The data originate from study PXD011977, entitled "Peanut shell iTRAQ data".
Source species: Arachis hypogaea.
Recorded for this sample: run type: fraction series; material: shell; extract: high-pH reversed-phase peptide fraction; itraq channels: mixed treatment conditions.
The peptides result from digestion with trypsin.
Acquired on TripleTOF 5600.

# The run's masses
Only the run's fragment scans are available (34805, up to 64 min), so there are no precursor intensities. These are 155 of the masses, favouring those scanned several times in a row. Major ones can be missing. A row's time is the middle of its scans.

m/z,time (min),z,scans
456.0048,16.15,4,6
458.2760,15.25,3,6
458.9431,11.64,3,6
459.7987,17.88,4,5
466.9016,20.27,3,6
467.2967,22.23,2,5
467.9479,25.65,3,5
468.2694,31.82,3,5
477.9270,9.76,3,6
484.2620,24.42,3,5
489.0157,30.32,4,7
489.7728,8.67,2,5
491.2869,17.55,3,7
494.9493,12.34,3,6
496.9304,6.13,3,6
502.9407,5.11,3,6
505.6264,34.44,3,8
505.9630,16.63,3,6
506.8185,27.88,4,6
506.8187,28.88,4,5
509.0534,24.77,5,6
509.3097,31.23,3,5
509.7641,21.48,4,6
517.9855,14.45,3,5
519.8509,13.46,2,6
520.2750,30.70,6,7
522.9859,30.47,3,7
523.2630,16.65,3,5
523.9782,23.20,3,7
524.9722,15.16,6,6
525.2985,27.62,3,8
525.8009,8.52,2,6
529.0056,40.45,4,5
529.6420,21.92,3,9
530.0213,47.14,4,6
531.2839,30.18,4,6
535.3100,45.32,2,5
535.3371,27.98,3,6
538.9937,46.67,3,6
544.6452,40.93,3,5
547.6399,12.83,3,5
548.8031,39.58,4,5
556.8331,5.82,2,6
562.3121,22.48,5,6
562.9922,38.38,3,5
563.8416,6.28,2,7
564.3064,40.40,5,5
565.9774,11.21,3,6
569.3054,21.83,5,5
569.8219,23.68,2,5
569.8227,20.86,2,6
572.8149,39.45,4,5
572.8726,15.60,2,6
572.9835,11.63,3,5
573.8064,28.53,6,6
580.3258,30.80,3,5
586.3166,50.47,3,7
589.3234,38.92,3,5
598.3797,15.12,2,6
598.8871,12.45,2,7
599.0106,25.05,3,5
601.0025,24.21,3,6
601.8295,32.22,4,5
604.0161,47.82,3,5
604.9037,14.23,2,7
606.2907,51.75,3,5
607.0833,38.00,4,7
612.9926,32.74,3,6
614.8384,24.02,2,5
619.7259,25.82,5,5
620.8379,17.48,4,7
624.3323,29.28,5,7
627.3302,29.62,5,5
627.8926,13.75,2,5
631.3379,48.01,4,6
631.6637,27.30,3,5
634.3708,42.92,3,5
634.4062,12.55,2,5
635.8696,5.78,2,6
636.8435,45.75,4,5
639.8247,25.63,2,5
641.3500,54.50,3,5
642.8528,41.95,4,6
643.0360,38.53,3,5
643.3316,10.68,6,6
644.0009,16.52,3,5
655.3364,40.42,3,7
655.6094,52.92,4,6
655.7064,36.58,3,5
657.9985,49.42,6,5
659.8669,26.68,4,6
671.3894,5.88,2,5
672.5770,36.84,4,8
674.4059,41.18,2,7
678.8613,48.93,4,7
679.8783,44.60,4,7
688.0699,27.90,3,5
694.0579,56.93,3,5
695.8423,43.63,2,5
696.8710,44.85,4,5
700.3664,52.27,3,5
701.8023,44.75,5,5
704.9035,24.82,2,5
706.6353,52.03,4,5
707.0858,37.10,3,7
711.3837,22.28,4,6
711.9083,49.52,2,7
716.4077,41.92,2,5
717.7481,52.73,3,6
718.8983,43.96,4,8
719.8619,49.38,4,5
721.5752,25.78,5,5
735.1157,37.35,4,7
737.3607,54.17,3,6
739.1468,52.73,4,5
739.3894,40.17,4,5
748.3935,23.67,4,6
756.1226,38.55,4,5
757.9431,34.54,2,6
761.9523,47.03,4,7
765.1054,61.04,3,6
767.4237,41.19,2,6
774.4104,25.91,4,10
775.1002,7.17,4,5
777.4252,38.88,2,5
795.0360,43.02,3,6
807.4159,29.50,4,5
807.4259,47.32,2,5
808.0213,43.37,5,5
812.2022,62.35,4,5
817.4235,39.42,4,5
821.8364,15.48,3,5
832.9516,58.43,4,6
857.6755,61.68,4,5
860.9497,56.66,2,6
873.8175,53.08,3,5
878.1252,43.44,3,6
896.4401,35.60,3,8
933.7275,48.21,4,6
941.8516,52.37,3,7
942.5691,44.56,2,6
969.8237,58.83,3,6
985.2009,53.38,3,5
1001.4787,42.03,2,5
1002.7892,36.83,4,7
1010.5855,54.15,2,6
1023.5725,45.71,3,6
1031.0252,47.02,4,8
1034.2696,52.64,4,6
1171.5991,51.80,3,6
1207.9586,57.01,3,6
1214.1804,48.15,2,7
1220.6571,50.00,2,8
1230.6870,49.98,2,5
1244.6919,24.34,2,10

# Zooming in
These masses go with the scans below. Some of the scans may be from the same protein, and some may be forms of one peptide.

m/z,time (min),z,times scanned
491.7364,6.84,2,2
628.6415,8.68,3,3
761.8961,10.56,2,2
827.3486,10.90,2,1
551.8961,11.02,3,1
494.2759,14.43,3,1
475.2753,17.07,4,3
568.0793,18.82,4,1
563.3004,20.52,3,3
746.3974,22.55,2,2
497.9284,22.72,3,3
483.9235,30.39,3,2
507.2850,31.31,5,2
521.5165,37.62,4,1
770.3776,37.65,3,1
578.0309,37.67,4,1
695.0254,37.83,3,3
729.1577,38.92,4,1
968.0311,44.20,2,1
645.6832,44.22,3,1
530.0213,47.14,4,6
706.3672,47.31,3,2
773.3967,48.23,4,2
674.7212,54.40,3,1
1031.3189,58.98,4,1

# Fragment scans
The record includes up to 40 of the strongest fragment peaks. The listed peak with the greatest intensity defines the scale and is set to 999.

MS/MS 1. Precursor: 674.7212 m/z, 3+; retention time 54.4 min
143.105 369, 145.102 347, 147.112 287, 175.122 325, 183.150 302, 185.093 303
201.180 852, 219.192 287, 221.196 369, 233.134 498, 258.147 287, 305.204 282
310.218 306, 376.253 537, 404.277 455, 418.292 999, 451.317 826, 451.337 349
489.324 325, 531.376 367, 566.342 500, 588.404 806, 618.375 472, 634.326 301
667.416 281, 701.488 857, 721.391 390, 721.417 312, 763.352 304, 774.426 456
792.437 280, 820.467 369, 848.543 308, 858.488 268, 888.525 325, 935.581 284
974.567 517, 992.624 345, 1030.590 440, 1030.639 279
Suggested sequence: [iTRAQ8plex]-ALESSLSPIVIFATNR
Posterior probability: 90%
Protein: RuvB-like helicase (Ahy_B09g094897, A0A444XCD3)
Explained peaks:
b1	376.253
b3	618.375
b5-H2O	774.426
y9	1030.590
y6	721.391
y7	820.467
y1	175.122
b5	792.437

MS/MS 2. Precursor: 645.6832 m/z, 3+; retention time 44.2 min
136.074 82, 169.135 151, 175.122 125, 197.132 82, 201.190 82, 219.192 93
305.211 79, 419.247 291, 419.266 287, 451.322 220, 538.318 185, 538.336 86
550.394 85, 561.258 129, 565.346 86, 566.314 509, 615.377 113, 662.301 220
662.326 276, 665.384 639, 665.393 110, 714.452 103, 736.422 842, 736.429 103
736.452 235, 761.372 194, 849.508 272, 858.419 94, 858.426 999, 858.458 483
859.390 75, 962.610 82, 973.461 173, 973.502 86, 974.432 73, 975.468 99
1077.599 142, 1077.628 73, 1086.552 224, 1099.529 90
Suggested sequence: [iTRAQ8plex]-NFVAILDPVTGEAER
Posterior probability: 99%
Protein: La protein (Ahy_B10g104983, A0A444X700)
Explained peaks:
y8	858.426
b2	566.314
b5	849.508
y10	1086.552
y6	662.301
y7	761.372
y9	973.461
y5	561.258
y1	175.122
b3	665.393
b4	736.429
a2	538.336
b6	962.610
whole tag	305.211
b7	1077.628

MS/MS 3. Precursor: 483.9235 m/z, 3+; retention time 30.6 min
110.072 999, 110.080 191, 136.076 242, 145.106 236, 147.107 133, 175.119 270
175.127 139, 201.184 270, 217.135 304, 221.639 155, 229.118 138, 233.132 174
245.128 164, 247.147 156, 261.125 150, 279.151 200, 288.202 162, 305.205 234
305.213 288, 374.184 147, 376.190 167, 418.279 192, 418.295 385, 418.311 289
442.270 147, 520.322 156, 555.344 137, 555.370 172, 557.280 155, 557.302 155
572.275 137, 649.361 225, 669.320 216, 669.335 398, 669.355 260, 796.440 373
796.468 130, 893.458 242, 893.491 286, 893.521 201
Suggested sequence: [iTRAQ8plex]-HDPFEVFVR
Posterior probability: 99%
Protein: Probable glucan 1,3-alpha-glucosidase (Ahy_B08g089200, A0A444XX03)
Explained peaks:
imm. H	110.072
y6	796.440
whole tag	305.213
y7	893.491
y1	175.119
y5	649.361
b2^2+	279.151
y4	520.322
b1^2+	221.639
b2	557.302
b1	442.270

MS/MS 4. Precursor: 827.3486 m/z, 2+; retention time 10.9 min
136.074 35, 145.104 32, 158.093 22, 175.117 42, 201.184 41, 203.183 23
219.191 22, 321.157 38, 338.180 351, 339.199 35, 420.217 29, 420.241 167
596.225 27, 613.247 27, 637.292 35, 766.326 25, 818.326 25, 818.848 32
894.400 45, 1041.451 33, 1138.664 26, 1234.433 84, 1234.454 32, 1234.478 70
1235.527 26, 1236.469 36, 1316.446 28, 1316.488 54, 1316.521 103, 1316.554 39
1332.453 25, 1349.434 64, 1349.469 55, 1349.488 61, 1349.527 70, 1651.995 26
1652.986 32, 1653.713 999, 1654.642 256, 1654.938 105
Suggested sequence: [iTRAQ8plex]-DGC[Carbamidomethyl]EQFC[Carbamidomethyl]DYR
Posterior probability: 99%
Protein: Beta-galactosidase (Ahy_B03g068786, A0A445AAT1)
Explained peaks:
y2	338.180
b1	420.241
b8	1316.521
b5	894.400
y1	175.117
y2-NH3	321.157
imm. Y	136.074
b3	637.292
b6	1041.451
y9	1234.454
precursor-NH3^2+	818.848
y4	613.247
y4-NH3	596.225
b4	766.326
y1-NH3	158.093

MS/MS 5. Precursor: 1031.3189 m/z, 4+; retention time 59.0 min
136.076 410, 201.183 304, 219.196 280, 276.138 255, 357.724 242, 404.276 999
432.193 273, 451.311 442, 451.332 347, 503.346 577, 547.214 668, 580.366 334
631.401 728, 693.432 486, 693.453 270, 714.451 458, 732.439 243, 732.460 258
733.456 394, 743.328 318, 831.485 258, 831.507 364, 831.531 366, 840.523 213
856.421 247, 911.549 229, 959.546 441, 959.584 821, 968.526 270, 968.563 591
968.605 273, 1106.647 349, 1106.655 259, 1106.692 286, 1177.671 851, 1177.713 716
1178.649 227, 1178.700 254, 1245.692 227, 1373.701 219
Suggested sequence: [iTRAQ8plex]-VVQTVQFAPGYNDLTLLSQTVGLQNYGAFLEK[iTRAQ8plex]
Posterior probability: 90%
Protein: Beta-galactosidase (Ahy_B03g068786, A0A445AAT1)
Explained peaks:
b1	404.276
b8	1177.671
b6	959.584
b3	631.401
internal-PGYND	547.214
y6	968.563
b2	503.346
b4-H2O	714.451
y1	451.311
imm. Y	136.076
b5	831.531
b7	1106.647
y2	580.366
y3	693.453
b4	732.460
y5	911.549
y8	1245.692
y4	840.523

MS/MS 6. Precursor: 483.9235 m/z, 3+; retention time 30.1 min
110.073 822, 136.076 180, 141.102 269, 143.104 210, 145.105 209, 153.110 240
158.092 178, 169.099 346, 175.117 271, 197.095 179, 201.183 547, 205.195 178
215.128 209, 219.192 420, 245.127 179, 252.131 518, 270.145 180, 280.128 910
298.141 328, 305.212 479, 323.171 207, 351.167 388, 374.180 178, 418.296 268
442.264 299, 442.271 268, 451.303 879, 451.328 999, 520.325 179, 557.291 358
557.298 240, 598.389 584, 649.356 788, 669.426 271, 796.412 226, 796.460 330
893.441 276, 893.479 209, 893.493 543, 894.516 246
Same precursor as scan 3. Shared peaks include that scan's b1, b2, y1, y4, y5 and y7.
Suggested sequence: [iTRAQ8plex]-HDPFEVFVR
Posterior probability: 98%
Protein: Probable glucan 1,3-alpha-glucosidase (Ahy_B08g089200, A0A444XX03)
Explained peaks:
imm. H	110.073
y5	649.356
y7	893.493
whole tag	305.212
y1	175.117
b1	442.271
b2	557.298
b2-H2O^2+	270.145
y4	520.325
y1-NH3	158.092

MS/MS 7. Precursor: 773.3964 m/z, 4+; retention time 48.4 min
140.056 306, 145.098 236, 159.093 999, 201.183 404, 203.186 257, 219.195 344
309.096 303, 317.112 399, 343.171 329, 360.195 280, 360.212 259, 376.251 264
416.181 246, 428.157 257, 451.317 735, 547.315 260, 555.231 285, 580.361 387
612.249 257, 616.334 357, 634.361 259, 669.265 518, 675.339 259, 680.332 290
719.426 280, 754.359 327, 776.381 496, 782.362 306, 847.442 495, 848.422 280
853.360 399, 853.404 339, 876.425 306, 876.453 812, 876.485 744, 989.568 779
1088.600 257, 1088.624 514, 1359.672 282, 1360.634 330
Suggested sequence: [iTRAQ8plex]-AGGGSLEIVVAETGWPSDGGVATSLDNAR
Posterior probability: 90%
Protein: glucan endo-1,3-beta-D-glucosidase (Ahy_B06g080309, A0A444YHM1)
Explained peaks:
imm. W	159.093
b8	989.568
b7	876.485
b9	1088.624
y7	776.381
y8	847.442
internal-SDGG	317.112
b5-H2O	616.334
y3-NH3	343.171
y14^2+	680.332
y14	1359.672
y3	360.195
b1	376.251
b4	547.315
y6	675.339

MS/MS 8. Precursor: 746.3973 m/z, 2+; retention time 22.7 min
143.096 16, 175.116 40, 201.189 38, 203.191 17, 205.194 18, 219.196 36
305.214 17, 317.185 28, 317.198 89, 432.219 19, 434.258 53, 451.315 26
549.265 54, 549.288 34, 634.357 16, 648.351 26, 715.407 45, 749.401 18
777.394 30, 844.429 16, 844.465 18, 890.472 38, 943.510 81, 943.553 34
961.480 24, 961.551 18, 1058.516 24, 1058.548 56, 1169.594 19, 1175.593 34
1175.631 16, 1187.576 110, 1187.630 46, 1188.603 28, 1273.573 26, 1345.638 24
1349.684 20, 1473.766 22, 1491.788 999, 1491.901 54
Suggested sequence: [iTRAQ8plex]-EDVELAVDAAR
Posterior probability: 99%
Protein: aminobutyraldehyde dehydrogenase (Ahy_B05g076147, A0A444Z2N9)
Explained peaks:
precursor	1491.788
y3	317.198
y9	943.510
y10	1058.548
b1	434.258
y7	715.407
y1	175.116
b5	890.472
b2	549.288
b8	1175.593
b4	777.394
b3	648.351
y4	432.219
a4	749.401
y8	844.465
whole tag	305.214

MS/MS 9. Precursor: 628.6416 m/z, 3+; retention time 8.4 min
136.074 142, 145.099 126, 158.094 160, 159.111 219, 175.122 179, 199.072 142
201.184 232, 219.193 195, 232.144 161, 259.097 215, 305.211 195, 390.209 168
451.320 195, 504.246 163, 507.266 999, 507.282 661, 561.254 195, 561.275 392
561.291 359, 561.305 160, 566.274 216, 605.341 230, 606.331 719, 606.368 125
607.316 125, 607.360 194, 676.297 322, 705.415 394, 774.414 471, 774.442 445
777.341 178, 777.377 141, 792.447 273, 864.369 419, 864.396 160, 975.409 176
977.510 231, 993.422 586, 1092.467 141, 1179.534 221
Suggested sequence: [iTRAQ8plex]-SDVVSVESTDGNSAGR
Posterior probability: 99%
Protein: Basic 7S globulin (Ahy_B09g097769, A0A444XQ96)
Explained peaks:
b2	507.266
b3	606.331
y10	993.422
b5-H2O	774.442
y9	864.369
b4	705.415
y6	561.275
y7	676.297
b5	792.447
y12	1179.534
whole tag	305.211
y1	175.122
y8	777.341
y10-H2O	975.409
y4	390.209
y5	504.246
y2	232.144
y1-NH3	158.094

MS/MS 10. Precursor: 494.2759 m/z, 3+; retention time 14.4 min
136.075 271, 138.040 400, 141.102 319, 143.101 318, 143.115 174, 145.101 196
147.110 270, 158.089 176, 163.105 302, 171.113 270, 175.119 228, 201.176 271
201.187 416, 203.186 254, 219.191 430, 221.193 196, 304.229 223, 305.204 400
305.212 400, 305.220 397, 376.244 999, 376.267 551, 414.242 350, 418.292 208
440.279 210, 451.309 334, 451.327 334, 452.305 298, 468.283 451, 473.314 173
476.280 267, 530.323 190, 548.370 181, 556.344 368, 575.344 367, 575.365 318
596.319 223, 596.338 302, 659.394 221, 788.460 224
Suggested sequence: [iTRAQ8plex]-YQPNVVITSR
Posterior probability: 99%
Protein: Uncharacterized protein (Ahy_B02g057240, A0A445ABH1)
Explained peaks:
b1	468.283
whole tag	305.212
y5	575.344
b2	596.338
imm. Y	136.075
y4	476.280
y1	175.119
y7	788.460
a1	440.279
y1-NH3	158.089

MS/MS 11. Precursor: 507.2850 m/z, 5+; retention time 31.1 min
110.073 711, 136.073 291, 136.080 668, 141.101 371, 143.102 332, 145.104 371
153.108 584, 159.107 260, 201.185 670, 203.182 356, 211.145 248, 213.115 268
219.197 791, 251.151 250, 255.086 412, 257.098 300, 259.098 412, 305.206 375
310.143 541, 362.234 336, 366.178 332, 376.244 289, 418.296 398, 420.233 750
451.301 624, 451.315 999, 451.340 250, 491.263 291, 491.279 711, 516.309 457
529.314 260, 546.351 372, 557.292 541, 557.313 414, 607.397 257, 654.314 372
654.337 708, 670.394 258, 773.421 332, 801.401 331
Suggested sequence: [iTRAQ8plex]-DHIYLHLNHLPPDVLK[iTRAQ8plex]
Posterior probability: 45%
Protein: Succinate dehydrogenase [ubiquinone] flavoprotein subunit, mitochondrial (Ahy_Scaffold1g106774, A0A444WS55), if the peptide is right
Explained peaks:
y1	451.315
b1	420.233
imm. H	110.073
b2	557.292
imm. Y	136.073
a2	529.314
b3	670.394

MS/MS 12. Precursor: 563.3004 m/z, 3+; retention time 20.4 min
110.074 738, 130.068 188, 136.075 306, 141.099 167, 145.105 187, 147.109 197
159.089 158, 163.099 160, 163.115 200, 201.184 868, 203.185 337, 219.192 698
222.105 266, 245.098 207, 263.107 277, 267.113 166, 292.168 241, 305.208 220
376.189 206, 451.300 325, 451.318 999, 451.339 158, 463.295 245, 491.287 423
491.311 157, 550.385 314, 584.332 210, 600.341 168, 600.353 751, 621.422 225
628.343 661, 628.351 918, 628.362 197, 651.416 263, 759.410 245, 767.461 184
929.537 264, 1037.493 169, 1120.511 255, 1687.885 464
Suggested sequence: [iTRAQ8plex]-WHMYDTVK[iTRAQ8plex]
Posterior probability: 99%
Protein: Succinate dehydrogenase [ubiquinone] flavoprotein subunit, mitochondrial (Ahy_Scaffold1g106774, A0A444WS55)
Explained peaks:
y1	451.318
b2	628.351
a2	600.353
imm. H	110.074
b1	491.287
y2	550.385
imm. Y	136.075
y5	929.537
b6-H2O	1120.511
a1	463.295
b5	1037.493
imm. W	159.089

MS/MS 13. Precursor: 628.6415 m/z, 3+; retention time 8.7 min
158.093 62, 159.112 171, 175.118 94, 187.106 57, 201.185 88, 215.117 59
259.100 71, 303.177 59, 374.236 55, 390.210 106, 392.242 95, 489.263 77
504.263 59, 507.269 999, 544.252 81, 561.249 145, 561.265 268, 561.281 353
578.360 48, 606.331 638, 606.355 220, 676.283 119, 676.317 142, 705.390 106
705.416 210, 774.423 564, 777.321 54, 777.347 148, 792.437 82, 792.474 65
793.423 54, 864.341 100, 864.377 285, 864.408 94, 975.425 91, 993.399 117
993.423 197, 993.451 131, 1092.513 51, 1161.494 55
The same precursor as scan 9 and at about the same time. Shared peaks include scan 9's b4, b5, y1, y4, y6, y8, y9 and y10.
Suggested sequence: [iTRAQ8plex]-SDVVSVESTDGNSAGR
Posterior probability: 99%
Protein: Basic 7S globulin (Ahy_B09g097769, A0A444XQ96)
Explained peaks:
b2	507.269
b3	606.331
b5-H2O	774.423
y6	561.281
y9	864.377
b4	705.416
y10	993.423
internal-VS-CO	159.112
y8	777.347
y4	390.210
b1	392.242
y1	175.118
y10-H2O	975.425
b5	792.437
y6-NH3	544.252
b2-H2O	489.263
y1-NH3	158.093
y3	303.177
y2-NH3	215.117
internal-VS	187.106
y12-H2O	1161.494

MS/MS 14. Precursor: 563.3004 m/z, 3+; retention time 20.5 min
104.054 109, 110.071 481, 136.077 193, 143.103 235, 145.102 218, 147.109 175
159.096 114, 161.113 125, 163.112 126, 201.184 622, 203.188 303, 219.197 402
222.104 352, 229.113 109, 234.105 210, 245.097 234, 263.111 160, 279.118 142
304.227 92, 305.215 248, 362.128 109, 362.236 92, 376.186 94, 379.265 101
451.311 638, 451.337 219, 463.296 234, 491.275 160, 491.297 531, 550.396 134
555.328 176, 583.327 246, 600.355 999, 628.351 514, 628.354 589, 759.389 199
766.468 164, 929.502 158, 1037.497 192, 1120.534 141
Same precursor as scan 12 and at about the same time. The peaks in common include that scan's b1, b2, b5, y1 and y2.
Suggested sequence: [iTRAQ8plex]-WHMYDTVK[iTRAQ8plex]
Posterior probability: 99%
Protein: Succinate dehydrogenase [ubiquinone] flavoprotein subunit, mitochondrial (Ahy_Scaffold1g106774, A0A444WS55)
Explained peaks:
a2	600.355
y1	451.311
b1	491.297
b2	628.351
imm. H	110.071
whole tag	305.215
a1	463.296
b3	759.389
imm. Y	136.077
b5	1037.497
y4	766.468
b6-H2O	1120.534
y2	550.396
imm. W	159.096
imm. M	104.054

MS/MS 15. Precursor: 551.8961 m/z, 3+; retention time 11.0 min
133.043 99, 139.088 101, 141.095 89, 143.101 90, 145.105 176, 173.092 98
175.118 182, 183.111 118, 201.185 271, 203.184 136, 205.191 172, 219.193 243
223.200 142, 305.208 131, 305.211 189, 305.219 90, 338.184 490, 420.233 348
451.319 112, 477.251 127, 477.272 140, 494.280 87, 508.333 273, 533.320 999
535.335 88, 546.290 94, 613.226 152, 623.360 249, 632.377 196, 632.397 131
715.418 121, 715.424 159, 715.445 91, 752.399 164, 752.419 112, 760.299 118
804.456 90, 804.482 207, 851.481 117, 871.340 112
Same neutral mass as scan 4, in a different charge state and at about the same time. The peaks in common include that scan's b1, y1 and y2.
Suggested sequence: [iTRAQ8plex]-DGC[Carbamidomethyl]EQFC[Carbamidomethyl]DYR
Posterior probability: 90%
Protein: Beta-galactosidase (Ahy_B03g068786, A0A445AAT1)
Explained peaks:
y2	338.184
b1	420.233
whole tag	305.211
y1	175.118
y5	760.299
y6-NH3	871.340
imm. C(cam)	133.043

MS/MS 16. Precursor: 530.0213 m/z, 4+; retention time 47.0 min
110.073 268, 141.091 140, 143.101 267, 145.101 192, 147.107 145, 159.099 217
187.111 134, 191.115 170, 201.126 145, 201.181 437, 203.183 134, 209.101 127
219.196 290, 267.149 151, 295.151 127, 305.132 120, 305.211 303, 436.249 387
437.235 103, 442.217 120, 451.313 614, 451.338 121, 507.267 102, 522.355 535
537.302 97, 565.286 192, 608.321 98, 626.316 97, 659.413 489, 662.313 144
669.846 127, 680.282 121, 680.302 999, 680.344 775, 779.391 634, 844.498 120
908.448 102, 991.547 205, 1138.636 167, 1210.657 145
Suggested sequence: [iTRAQ8plex]-MEDVEAFFGQHAK[iTRAQ8plex]
Posterior probability: 99%
Protein: La protein (Ahy_B10g104983, A0A444X700)
Explained peaks:
b4	779.391
y1	451.313
y2	522.355
y3	659.413
b1	436.249
whole tag	305.211
imm. H	110.073
y6	991.547
b2	565.286
y7	1138.636
b3-H2O	662.313
internal-HA	209.101
y9^2+	669.846
y5	844.498
b5	908.448
a2	537.302

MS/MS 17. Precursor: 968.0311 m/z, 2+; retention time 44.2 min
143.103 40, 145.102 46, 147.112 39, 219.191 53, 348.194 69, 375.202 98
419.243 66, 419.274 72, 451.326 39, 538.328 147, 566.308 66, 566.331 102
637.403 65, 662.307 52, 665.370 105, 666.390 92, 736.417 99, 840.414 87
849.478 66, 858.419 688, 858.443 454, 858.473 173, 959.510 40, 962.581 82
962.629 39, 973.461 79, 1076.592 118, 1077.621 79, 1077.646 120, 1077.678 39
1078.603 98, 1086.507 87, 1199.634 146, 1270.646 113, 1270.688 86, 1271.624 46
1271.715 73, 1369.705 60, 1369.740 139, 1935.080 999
Same neutral mass as scan 2, at another charge and at about the same time. Shared peaks include that scan's b4, b7, y6, y8 and y9.
Suggested sequence: [iTRAQ8plex]-NFVAILDPVTGEAER
Posterior probability: 99%
Protein: La protein (Ahy_B10g104983, A0A444X700)
Explained peaks:
y8	858.443
a2	538.328
y11	1199.634
y13	1369.740
y12	1270.646
b2	566.331
b4	736.417
y3	375.202
y8-H2O	840.414
b6	962.581
b7	1077.621
y9	973.461
a3	637.403
y6	662.307
precursor-NH3^2+	959.510

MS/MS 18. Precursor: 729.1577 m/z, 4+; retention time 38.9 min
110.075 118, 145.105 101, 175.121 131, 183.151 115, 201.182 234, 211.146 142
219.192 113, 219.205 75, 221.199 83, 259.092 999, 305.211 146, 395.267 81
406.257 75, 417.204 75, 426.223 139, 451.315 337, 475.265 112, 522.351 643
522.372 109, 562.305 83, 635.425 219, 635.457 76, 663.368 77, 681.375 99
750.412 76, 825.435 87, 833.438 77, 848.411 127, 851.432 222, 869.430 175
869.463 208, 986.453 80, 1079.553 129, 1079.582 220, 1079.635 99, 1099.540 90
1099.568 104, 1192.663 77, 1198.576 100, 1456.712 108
Suggested sequence: [iTRAQ8plex]-TSSTSTPLIATDVTISDGNLIAK[iTRAQ8plex]
Posterior probability: 90%
Protein: Probable glucan 1,3-alpha-glucosidase (Ahy_B08g089200, A0A444XX03)
Explained peaks:
y2	522.351
y1	451.315
b6-H2O	851.432
b8	1079.582
whole tag	305.211
b3-H2O	562.305
b9	1192.663
b1	406.257

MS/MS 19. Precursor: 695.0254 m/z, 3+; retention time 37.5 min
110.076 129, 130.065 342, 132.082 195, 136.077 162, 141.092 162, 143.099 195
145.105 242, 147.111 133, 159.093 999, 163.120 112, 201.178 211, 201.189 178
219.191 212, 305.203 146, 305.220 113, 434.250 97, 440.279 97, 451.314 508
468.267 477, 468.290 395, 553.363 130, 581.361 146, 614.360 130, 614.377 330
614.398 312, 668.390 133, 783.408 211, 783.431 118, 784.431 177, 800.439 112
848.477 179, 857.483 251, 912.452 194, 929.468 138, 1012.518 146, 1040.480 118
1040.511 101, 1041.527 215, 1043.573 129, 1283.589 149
Suggested sequence: [iTRAQ8plex]-YISDEQWGWYK[iTRAQ8plex]
Posterior probability: 99%
Protein: aminobutyraldehyde dehydrogenase (Ahy_B05g076147, A0A444Z2N9)
Explained peaks:
imm. W	159.093
y1	451.314
b1	468.267
y2	614.377
y4	857.483
b4	783.408
b5	912.452
imm. Y	136.077
b8	1283.589
b2	581.361
a6	1012.518
b3	668.390
a2	553.363
y5	1043.573
y3-NH3	783.431
y3	800.439
b6	1040.511
a1	440.279

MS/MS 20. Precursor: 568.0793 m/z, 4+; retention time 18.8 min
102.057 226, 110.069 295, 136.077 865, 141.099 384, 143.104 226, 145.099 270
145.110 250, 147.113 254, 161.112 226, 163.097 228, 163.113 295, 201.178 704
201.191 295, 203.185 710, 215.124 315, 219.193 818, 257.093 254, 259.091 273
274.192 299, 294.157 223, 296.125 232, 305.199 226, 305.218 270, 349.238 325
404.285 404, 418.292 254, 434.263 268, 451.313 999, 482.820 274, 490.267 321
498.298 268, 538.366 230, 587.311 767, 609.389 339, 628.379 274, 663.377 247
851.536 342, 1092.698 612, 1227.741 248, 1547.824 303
Suggested sequence: [iTRAQ8plex]-K[iTRAQ8plex]NLQYYEISAK[iTRAQ8plex]
Posterior probability: 95%
Protein: GTP-binding nuclear protein (Ahy_A08g040852, A0A445C0U3)
Explained peaks:
y1	451.313
imm. Y	136.077
b4	1092.698
y3	609.389
b5^2+	628.379
b3^2+	482.820
y3^2+	305.199

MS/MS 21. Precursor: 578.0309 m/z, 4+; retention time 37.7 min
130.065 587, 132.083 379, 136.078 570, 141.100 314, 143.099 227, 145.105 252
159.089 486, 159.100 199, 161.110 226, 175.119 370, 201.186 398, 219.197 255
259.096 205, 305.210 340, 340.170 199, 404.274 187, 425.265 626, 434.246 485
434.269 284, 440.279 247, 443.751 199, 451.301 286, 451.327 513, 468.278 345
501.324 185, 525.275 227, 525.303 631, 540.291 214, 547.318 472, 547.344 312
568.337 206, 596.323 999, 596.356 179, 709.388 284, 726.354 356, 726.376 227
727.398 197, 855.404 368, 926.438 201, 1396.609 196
Suggested sequence: [iTRAQ8plex]-YGAIWTGDNTAEWDHLR
Posterior probability: 99%
Protein: Probable glucan 1,3-alpha-glucosidase (Ahy_B08g089200, A0A444XX03)
Explained peaks:
b3	596.323
b2	525.303
y3	425.265
imm. Y	136.078
imm. W	159.089
y1	175.119
y6	855.404
b1	468.278
a1	440.279
y5	726.376
y4	540.291
a3	568.337
y7	926.438
y12-H2O	1396.609

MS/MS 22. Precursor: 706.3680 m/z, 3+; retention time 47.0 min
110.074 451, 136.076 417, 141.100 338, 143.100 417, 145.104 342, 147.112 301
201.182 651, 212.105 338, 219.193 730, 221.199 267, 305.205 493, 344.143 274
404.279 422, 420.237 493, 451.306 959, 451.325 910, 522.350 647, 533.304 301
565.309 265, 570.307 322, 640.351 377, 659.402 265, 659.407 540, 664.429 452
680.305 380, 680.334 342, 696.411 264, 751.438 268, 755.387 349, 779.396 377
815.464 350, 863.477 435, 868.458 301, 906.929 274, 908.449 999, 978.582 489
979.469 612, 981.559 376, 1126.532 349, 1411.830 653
Same neutral mass as scan 16, at another charge and at about the same time. Shared peaks include scan 16's b4, b5, y2 and y3.
Suggested sequence: [iTRAQ8plex]-MEDVEAFFGQHAK[iTRAQ8plex]
Posterior probability: 99%
Protein: La protein (Ahy_B10g104983, A0A444X700)
Explained peaks:
b5	908.449
y1	451.325
y2	522.350
b6	979.469
y3	659.407
imm. H	110.074
b4	779.396
b7	1126.532
b3	680.334
internal-EDV	344.143

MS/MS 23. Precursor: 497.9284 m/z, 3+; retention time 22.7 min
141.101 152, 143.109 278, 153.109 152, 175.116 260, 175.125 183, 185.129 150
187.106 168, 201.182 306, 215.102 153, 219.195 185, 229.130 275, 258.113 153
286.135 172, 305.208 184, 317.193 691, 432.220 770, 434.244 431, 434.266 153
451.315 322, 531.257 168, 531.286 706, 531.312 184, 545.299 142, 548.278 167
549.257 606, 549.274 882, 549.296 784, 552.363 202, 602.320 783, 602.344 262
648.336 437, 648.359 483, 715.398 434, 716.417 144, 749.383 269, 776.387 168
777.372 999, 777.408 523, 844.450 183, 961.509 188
The same neutral mass as scan 8, in a different charge state and at about the same time. Recurring here: scan 8's b2, b3, b4, y1, y3, y4, y7 and y8.
Suggested sequence: [iTRAQ8plex]-EDVELAVDAAR
Posterior probability: 99%
Protein: aminobutyraldehyde dehydrogenase (Ahy_B05g076147, A0A444Z2N9)
Explained peaks:
b2	549.274
y6	602.320
y4	432.220
y5	531.286
y3	317.193
b4	777.408
b3	648.359
y7	715.398
y2-NH3	229.130
y1	175.116
b6	961.509
y8	844.450
internal-DV-CO	187.106
internal-DV	215.102
internal-LA	185.129

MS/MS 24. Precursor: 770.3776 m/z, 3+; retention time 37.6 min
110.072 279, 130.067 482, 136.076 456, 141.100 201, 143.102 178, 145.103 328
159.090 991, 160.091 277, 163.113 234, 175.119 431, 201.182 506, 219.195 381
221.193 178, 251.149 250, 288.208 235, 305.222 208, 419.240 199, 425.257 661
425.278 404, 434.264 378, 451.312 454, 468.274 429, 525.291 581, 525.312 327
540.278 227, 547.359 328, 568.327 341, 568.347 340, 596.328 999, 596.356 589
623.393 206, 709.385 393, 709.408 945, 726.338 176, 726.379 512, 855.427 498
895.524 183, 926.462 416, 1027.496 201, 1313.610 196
Same neutral mass as scan 21, in a different charge state and at about the same time. Shared peaks include that scan's b1, b2, b3, y1, y3, y4 and y5.
Suggested sequence: [iTRAQ8plex]-YGAIWTGDNTAEWDHLR
Posterior probability: 99%
Protein: Probable glucan 1,3-alpha-glucosidase (Ahy_B08g089200, A0A444XX03)
Explained peaks:
b3	596.328
imm. W	159.090
b4	709.408
y3	425.257
b2	525.291
y5	726.379
y6	855.427
imm. Y	136.076
y1	175.119
b1	468.274
y7	926.462
a3	568.347
imm. H	110.072
internal-HL	251.149
y2	288.208
y4	540.278
y8	1027.496
y11	1313.610

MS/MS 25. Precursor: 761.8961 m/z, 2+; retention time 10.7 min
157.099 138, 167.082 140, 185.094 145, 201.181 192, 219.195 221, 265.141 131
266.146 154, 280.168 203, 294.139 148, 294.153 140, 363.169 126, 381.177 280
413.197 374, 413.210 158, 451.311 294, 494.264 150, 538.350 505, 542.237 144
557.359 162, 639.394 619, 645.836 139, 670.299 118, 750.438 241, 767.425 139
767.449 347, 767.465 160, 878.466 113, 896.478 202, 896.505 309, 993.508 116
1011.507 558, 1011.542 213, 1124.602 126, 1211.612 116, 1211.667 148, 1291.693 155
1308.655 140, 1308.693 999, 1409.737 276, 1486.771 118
Suggested sequence: [Acetyl]-ATPSLDEQTSK[iTRAQ8plex]
Posterior probability: 99%
Protein: La protein (Ahy_B10g104983, A0A444X700)
Explained peaks:
y9	1308.693
y3	639.394
y2	538.350
y4	767.449
y5	896.505
y1	451.311
b4-H2O	381.177
y10	1409.737
y4-NH3	750.438
y6	1011.542
y9-NH3	1291.693
b5-H2O	494.264
b3-H2O	294.139
y9-H2O^2+	645.836
y7	1124.602
internal-PSLDEQ	670.299
y6-H2O	993.508

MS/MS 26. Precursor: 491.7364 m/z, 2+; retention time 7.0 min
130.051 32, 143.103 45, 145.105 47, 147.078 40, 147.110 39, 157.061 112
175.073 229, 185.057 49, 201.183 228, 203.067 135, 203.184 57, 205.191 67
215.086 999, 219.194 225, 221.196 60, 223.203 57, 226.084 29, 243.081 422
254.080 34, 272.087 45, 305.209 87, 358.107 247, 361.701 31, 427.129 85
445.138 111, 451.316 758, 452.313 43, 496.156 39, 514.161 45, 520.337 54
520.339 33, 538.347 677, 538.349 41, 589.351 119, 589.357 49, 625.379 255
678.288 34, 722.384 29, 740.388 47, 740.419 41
Suggested sequence: unknown

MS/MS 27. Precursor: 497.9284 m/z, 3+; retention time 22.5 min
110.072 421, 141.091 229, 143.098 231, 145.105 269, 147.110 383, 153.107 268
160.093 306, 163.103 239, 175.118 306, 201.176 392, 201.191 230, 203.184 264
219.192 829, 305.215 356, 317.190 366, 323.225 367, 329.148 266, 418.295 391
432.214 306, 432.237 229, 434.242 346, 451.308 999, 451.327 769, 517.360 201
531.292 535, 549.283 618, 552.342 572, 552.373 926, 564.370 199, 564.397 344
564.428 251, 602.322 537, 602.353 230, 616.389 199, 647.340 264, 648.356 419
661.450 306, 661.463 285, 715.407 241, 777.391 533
The same precursor as scan 23 and at about the same time. Recurring here: that scan's b3, b4, y1, y3, y4, y5, y6 and y7.
Suggested sequence: [iTRAQ8plex]-EDVELAVDAAR
Posterior probability: 99%
Protein: aminobutyraldehyde dehydrogenase (Ahy_B05g076147, A0A444Z2N9)
Explained peaks:
b2	549.283
y6	602.322
y5	531.292
b4	777.391
b3	648.356
y3	317.190
y1	175.118
y4	432.214
y7	715.407

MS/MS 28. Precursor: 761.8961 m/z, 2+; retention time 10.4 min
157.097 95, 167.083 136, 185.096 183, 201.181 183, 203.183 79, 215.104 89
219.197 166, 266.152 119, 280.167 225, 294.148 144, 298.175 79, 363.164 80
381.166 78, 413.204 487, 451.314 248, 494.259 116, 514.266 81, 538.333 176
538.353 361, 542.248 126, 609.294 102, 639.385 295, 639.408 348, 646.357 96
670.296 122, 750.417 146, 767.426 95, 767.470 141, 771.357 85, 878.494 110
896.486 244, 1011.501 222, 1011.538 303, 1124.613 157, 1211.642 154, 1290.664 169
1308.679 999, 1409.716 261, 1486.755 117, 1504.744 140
The same precursor as scan 25 and at about the same time. Shared peaks include that scan's y1, y2, y3, y5, y6, y7, y9 and y10.
Suggested sequence: [Acetyl]-ATPSLDEQTSK[iTRAQ8plex]
Posterior probability: 99%
Protein: La protein (Ahy_B10g104983, A0A444X700)
Explained peaks:
y9	1308.679
internal-PSLD	413.204
y2	538.353
y3	639.408
y6	1011.538
y10	1409.716
y1	451.314
y5	896.486
internal-PSL-H2O	280.167
y9-H2O	1290.664
y7	1124.613
y8	1211.642
y4-NH3	750.417
b3-H2O	294.148
y4	767.470
internal-PSLDE	542.248
b5-H2O	494.259
y5-H2O	878.494
b6-H2O	609.294
b2	215.104
internal-PSL	298.175

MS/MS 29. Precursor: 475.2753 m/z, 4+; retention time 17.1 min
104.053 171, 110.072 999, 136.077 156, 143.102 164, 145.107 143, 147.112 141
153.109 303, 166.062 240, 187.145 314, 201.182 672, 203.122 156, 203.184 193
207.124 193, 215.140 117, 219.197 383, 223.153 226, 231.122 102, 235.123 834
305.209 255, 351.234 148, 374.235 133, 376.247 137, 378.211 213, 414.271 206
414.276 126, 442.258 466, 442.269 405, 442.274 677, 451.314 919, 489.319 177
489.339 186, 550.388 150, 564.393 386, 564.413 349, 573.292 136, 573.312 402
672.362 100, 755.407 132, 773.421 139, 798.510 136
Suggested sequence: [iTRAQ8plex]-HMVTIVDPHIK[iTRAQ8plex]
Posterior probability: 99%
Protein: Probable glucan 1,3-alpha-glucosidase (Ahy_B08g089200, A0A444XX03)
Explained peaks:
imm. H	110.072
y1	451.314
b1	442.274
b2	573.312
y2	564.393
whole tag	305.209
b4-H2O^2+	378.211
imm. M	104.053
y3^2+	351.234
b4	773.421
y4	798.510
b4-H2O	755.407
a1	414.276

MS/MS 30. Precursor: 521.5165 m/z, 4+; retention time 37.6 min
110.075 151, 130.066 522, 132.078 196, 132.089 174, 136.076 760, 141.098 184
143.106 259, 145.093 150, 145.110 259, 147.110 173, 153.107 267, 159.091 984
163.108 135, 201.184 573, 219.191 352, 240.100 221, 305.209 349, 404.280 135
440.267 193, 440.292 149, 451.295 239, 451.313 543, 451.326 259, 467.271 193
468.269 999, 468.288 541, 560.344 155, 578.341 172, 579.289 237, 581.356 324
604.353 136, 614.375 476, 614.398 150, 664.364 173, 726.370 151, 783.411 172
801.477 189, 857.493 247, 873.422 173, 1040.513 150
Same neutral mass as scan 19, at another charge and at about the same time. Recurring here: that scan's b1, b2, b4, b6, y1 and y2.
Suggested sequence: [iTRAQ8plex]-YISDEQWGWYK[iTRAQ8plex]
Posterior probability: 99%
Protein: aminobutyraldehyde dehydrogenase (Ahy_B05g076147, A0A444Z2N9)
Explained peaks:
b1	468.269
imm. W	159.091
imm. Y	136.076
y1	451.313
y2	614.375
whole tag	305.209
b2	581.356
b4	783.411
b6	1040.513

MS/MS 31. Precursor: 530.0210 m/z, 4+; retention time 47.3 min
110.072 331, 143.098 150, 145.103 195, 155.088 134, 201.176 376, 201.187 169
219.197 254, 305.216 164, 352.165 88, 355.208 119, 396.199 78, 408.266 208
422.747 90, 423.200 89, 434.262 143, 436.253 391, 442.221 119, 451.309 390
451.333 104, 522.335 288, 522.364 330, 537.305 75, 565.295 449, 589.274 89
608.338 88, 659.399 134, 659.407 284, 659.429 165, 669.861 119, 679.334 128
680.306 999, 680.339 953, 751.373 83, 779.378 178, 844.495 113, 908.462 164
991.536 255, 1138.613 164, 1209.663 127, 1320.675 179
The same precursor as scan 16 and at about the same time. Recurring here: that scan's b1, b2, b4, y2, y3, y5, y7 and y9^2+.
Suggested sequence: [iTRAQ8plex]-MEDVEAFFGQHAK[iTRAQ8plex]
Posterior probability: 99%
Protein: La protein (Ahy_B10g104983, A0A444X700)
Explained peaks:
b2	565.295
b1	436.253
imm. H	110.072
y2	522.364
y3	659.407
y9-H2O	1320.675
b4	779.378
y7	1138.613
y8	1209.663
y9^2+	669.861
y5	844.495
y5^2+	422.747
internal-AFFG	423.200
internal-FFG	352.165
a2	537.305

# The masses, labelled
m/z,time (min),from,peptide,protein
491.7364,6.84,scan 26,unlabelled,-
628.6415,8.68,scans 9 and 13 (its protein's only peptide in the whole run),[iTRAQ8plex]-SDVVSVESTDGNSAGR,Basic 7S globulin (A0A444XQ96) (rests on one peptide)
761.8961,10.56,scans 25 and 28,[Acetyl]-ATPSLDEQTSK[iTRAQ8plex],La protein (A0A444X700)
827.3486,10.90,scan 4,[iTRAQ8plex]-DGC[Carbamidomethyl]EQFC[Carbamidomethyl]DYR,Beta-galactosidase (A0A445AAT1)
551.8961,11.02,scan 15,[iTRAQ8plex]-DGC[Carbamidomethyl]EQFC[Carbamidomethyl]DYR,Beta-galactosidase (A0A445AAT1)
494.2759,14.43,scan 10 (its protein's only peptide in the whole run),[iTRAQ8plex]-YQPNVVITSR,Uncharacterized protein (A0A445ABH1) (rests on one peptide)
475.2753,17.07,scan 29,[iTRAQ8plex]-HMVTIVDPHIK[iTRAQ8plex],"Probable glucan 1,3-alpha-glucosidase (A0A444XX03)"
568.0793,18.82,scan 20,[iTRAQ8plex]-K[iTRAQ8plex]NLQYYEISAK[iTRAQ8plex],GTP-binding nuclear protein (A0A445C0U3)
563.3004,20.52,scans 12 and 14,[iTRAQ8plex]-WHMYDTVK[iTRAQ8plex],"Succinate dehydrogenase [ubiquinone] flavoprotein subunit, mitochondrial (A0A444WS55)"
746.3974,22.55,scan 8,[iTRAQ8plex]-EDVELAVDAAR,aminobutyraldehyde dehydrogenase (A0A444Z2N9)
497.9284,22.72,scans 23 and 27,[iTRAQ8plex]-EDVELAVDAAR,aminobutyraldehyde dehydrogenase (A0A444Z2N9)
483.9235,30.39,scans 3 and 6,[iTRAQ8plex]-HDPFEVFVR,"Probable glucan 1,3-alpha-glucosidase (A0A444XX03)"
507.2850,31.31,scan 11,[iTRAQ8plex]-DHIYLHLNHLPPDVLK[iTRAQ8plex] (only a guess),"Succinate dehydrogenase [ubiquinone] flavoprotein subunit, mitochondrial (A0A444WS55), if the peptide is right"
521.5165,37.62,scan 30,[iTRAQ8plex]-YISDEQWGWYK[iTRAQ8plex],aminobutyraldehyde dehydrogenase (A0A444Z2N9)
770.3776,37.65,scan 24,[iTRAQ8plex]-YGAIWTGDNTAEWDHLR,"Probable glucan 1,3-alpha-glucosidase (A0A444XX03)"
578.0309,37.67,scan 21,[iTRAQ8plex]-YGAIWTGDNTAEWDHLR,"Probable glucan 1,3-alpha-glucosidase (A0A444XX03)"
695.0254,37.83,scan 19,[iTRAQ8plex]-YISDEQWGWYK[iTRAQ8plex],aminobutyraldehyde dehydrogenase (A0A444Z2N9)
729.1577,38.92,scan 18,[iTRAQ8plex]-TSSTSTPLIATDVTISDGNLIAK[iTRAQ8plex],"Probable glucan 1,3-alpha-glucosidase (A0A444XX03)"
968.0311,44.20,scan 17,[iTRAQ8plex]-NFVAILDPVTGEAER,La protein (A0A444X700)
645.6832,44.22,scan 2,[iTRAQ8plex]-NFVAILDPVTGEAER,La protein (A0A444X700)
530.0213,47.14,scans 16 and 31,[iTRAQ8plex]-MEDVEAFFGQHAK[iTRAQ8plex],La protein (A0A444X700)
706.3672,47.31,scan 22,[iTRAQ8plex]-MEDVEAFFGQHAK[iTRAQ8plex],La protein (A0A444X700)
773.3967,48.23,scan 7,[iTRAQ8plex]-AGGGSLEIVVAETGWPSDGGVATSLDNAR,"glucan endo-1,3-beta-D-glucosidase (A0A444YHM1)"
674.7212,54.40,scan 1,[iTRAQ8plex]-ALESSLSPIVIFATNR,RuvB-like helicase (A0A444XCD3)
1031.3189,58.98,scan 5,[iTRAQ8plex]-VVQTVQFAPGYNDLTLLSQTVGLQNYGAFLEK[iTRAQ8plex],Beta-galactosidase (A0A445AAT1)

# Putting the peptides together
- Scans 2, 16, 17, 22, 25, 28 and 31: 3 peptides of La protein (Ahy_B10g104983, A0A444X700). These scans cover residues 2-12, 129-141 and 402-416 of its 468 residues.
- Scans 3, 6, 18, 21, 24 and 29: 4 peptides of Probable glucan 1,3-alpha-glucosidase (Ahy_B08g089200, A0A444XX03). These scans cover residues 48-70, 163-171, 438-448 and 587-603 of its 927 residues.
- Scans 4, 5 and 15: 2 peptides of Beta-galactosidase (Ahy_B03g068786, A0A445AAT1). These scans cover residues 664-695 and 802-811 of its 993 residues.
- Scans 8, 19, 23, 27 and 30: 2 peptides of aminobutyraldehyde dehydrogenase (Ahy_B05g076147, A0A444Z2N9). These scans cover residues 45-55 and 488-498 of its 503 residues.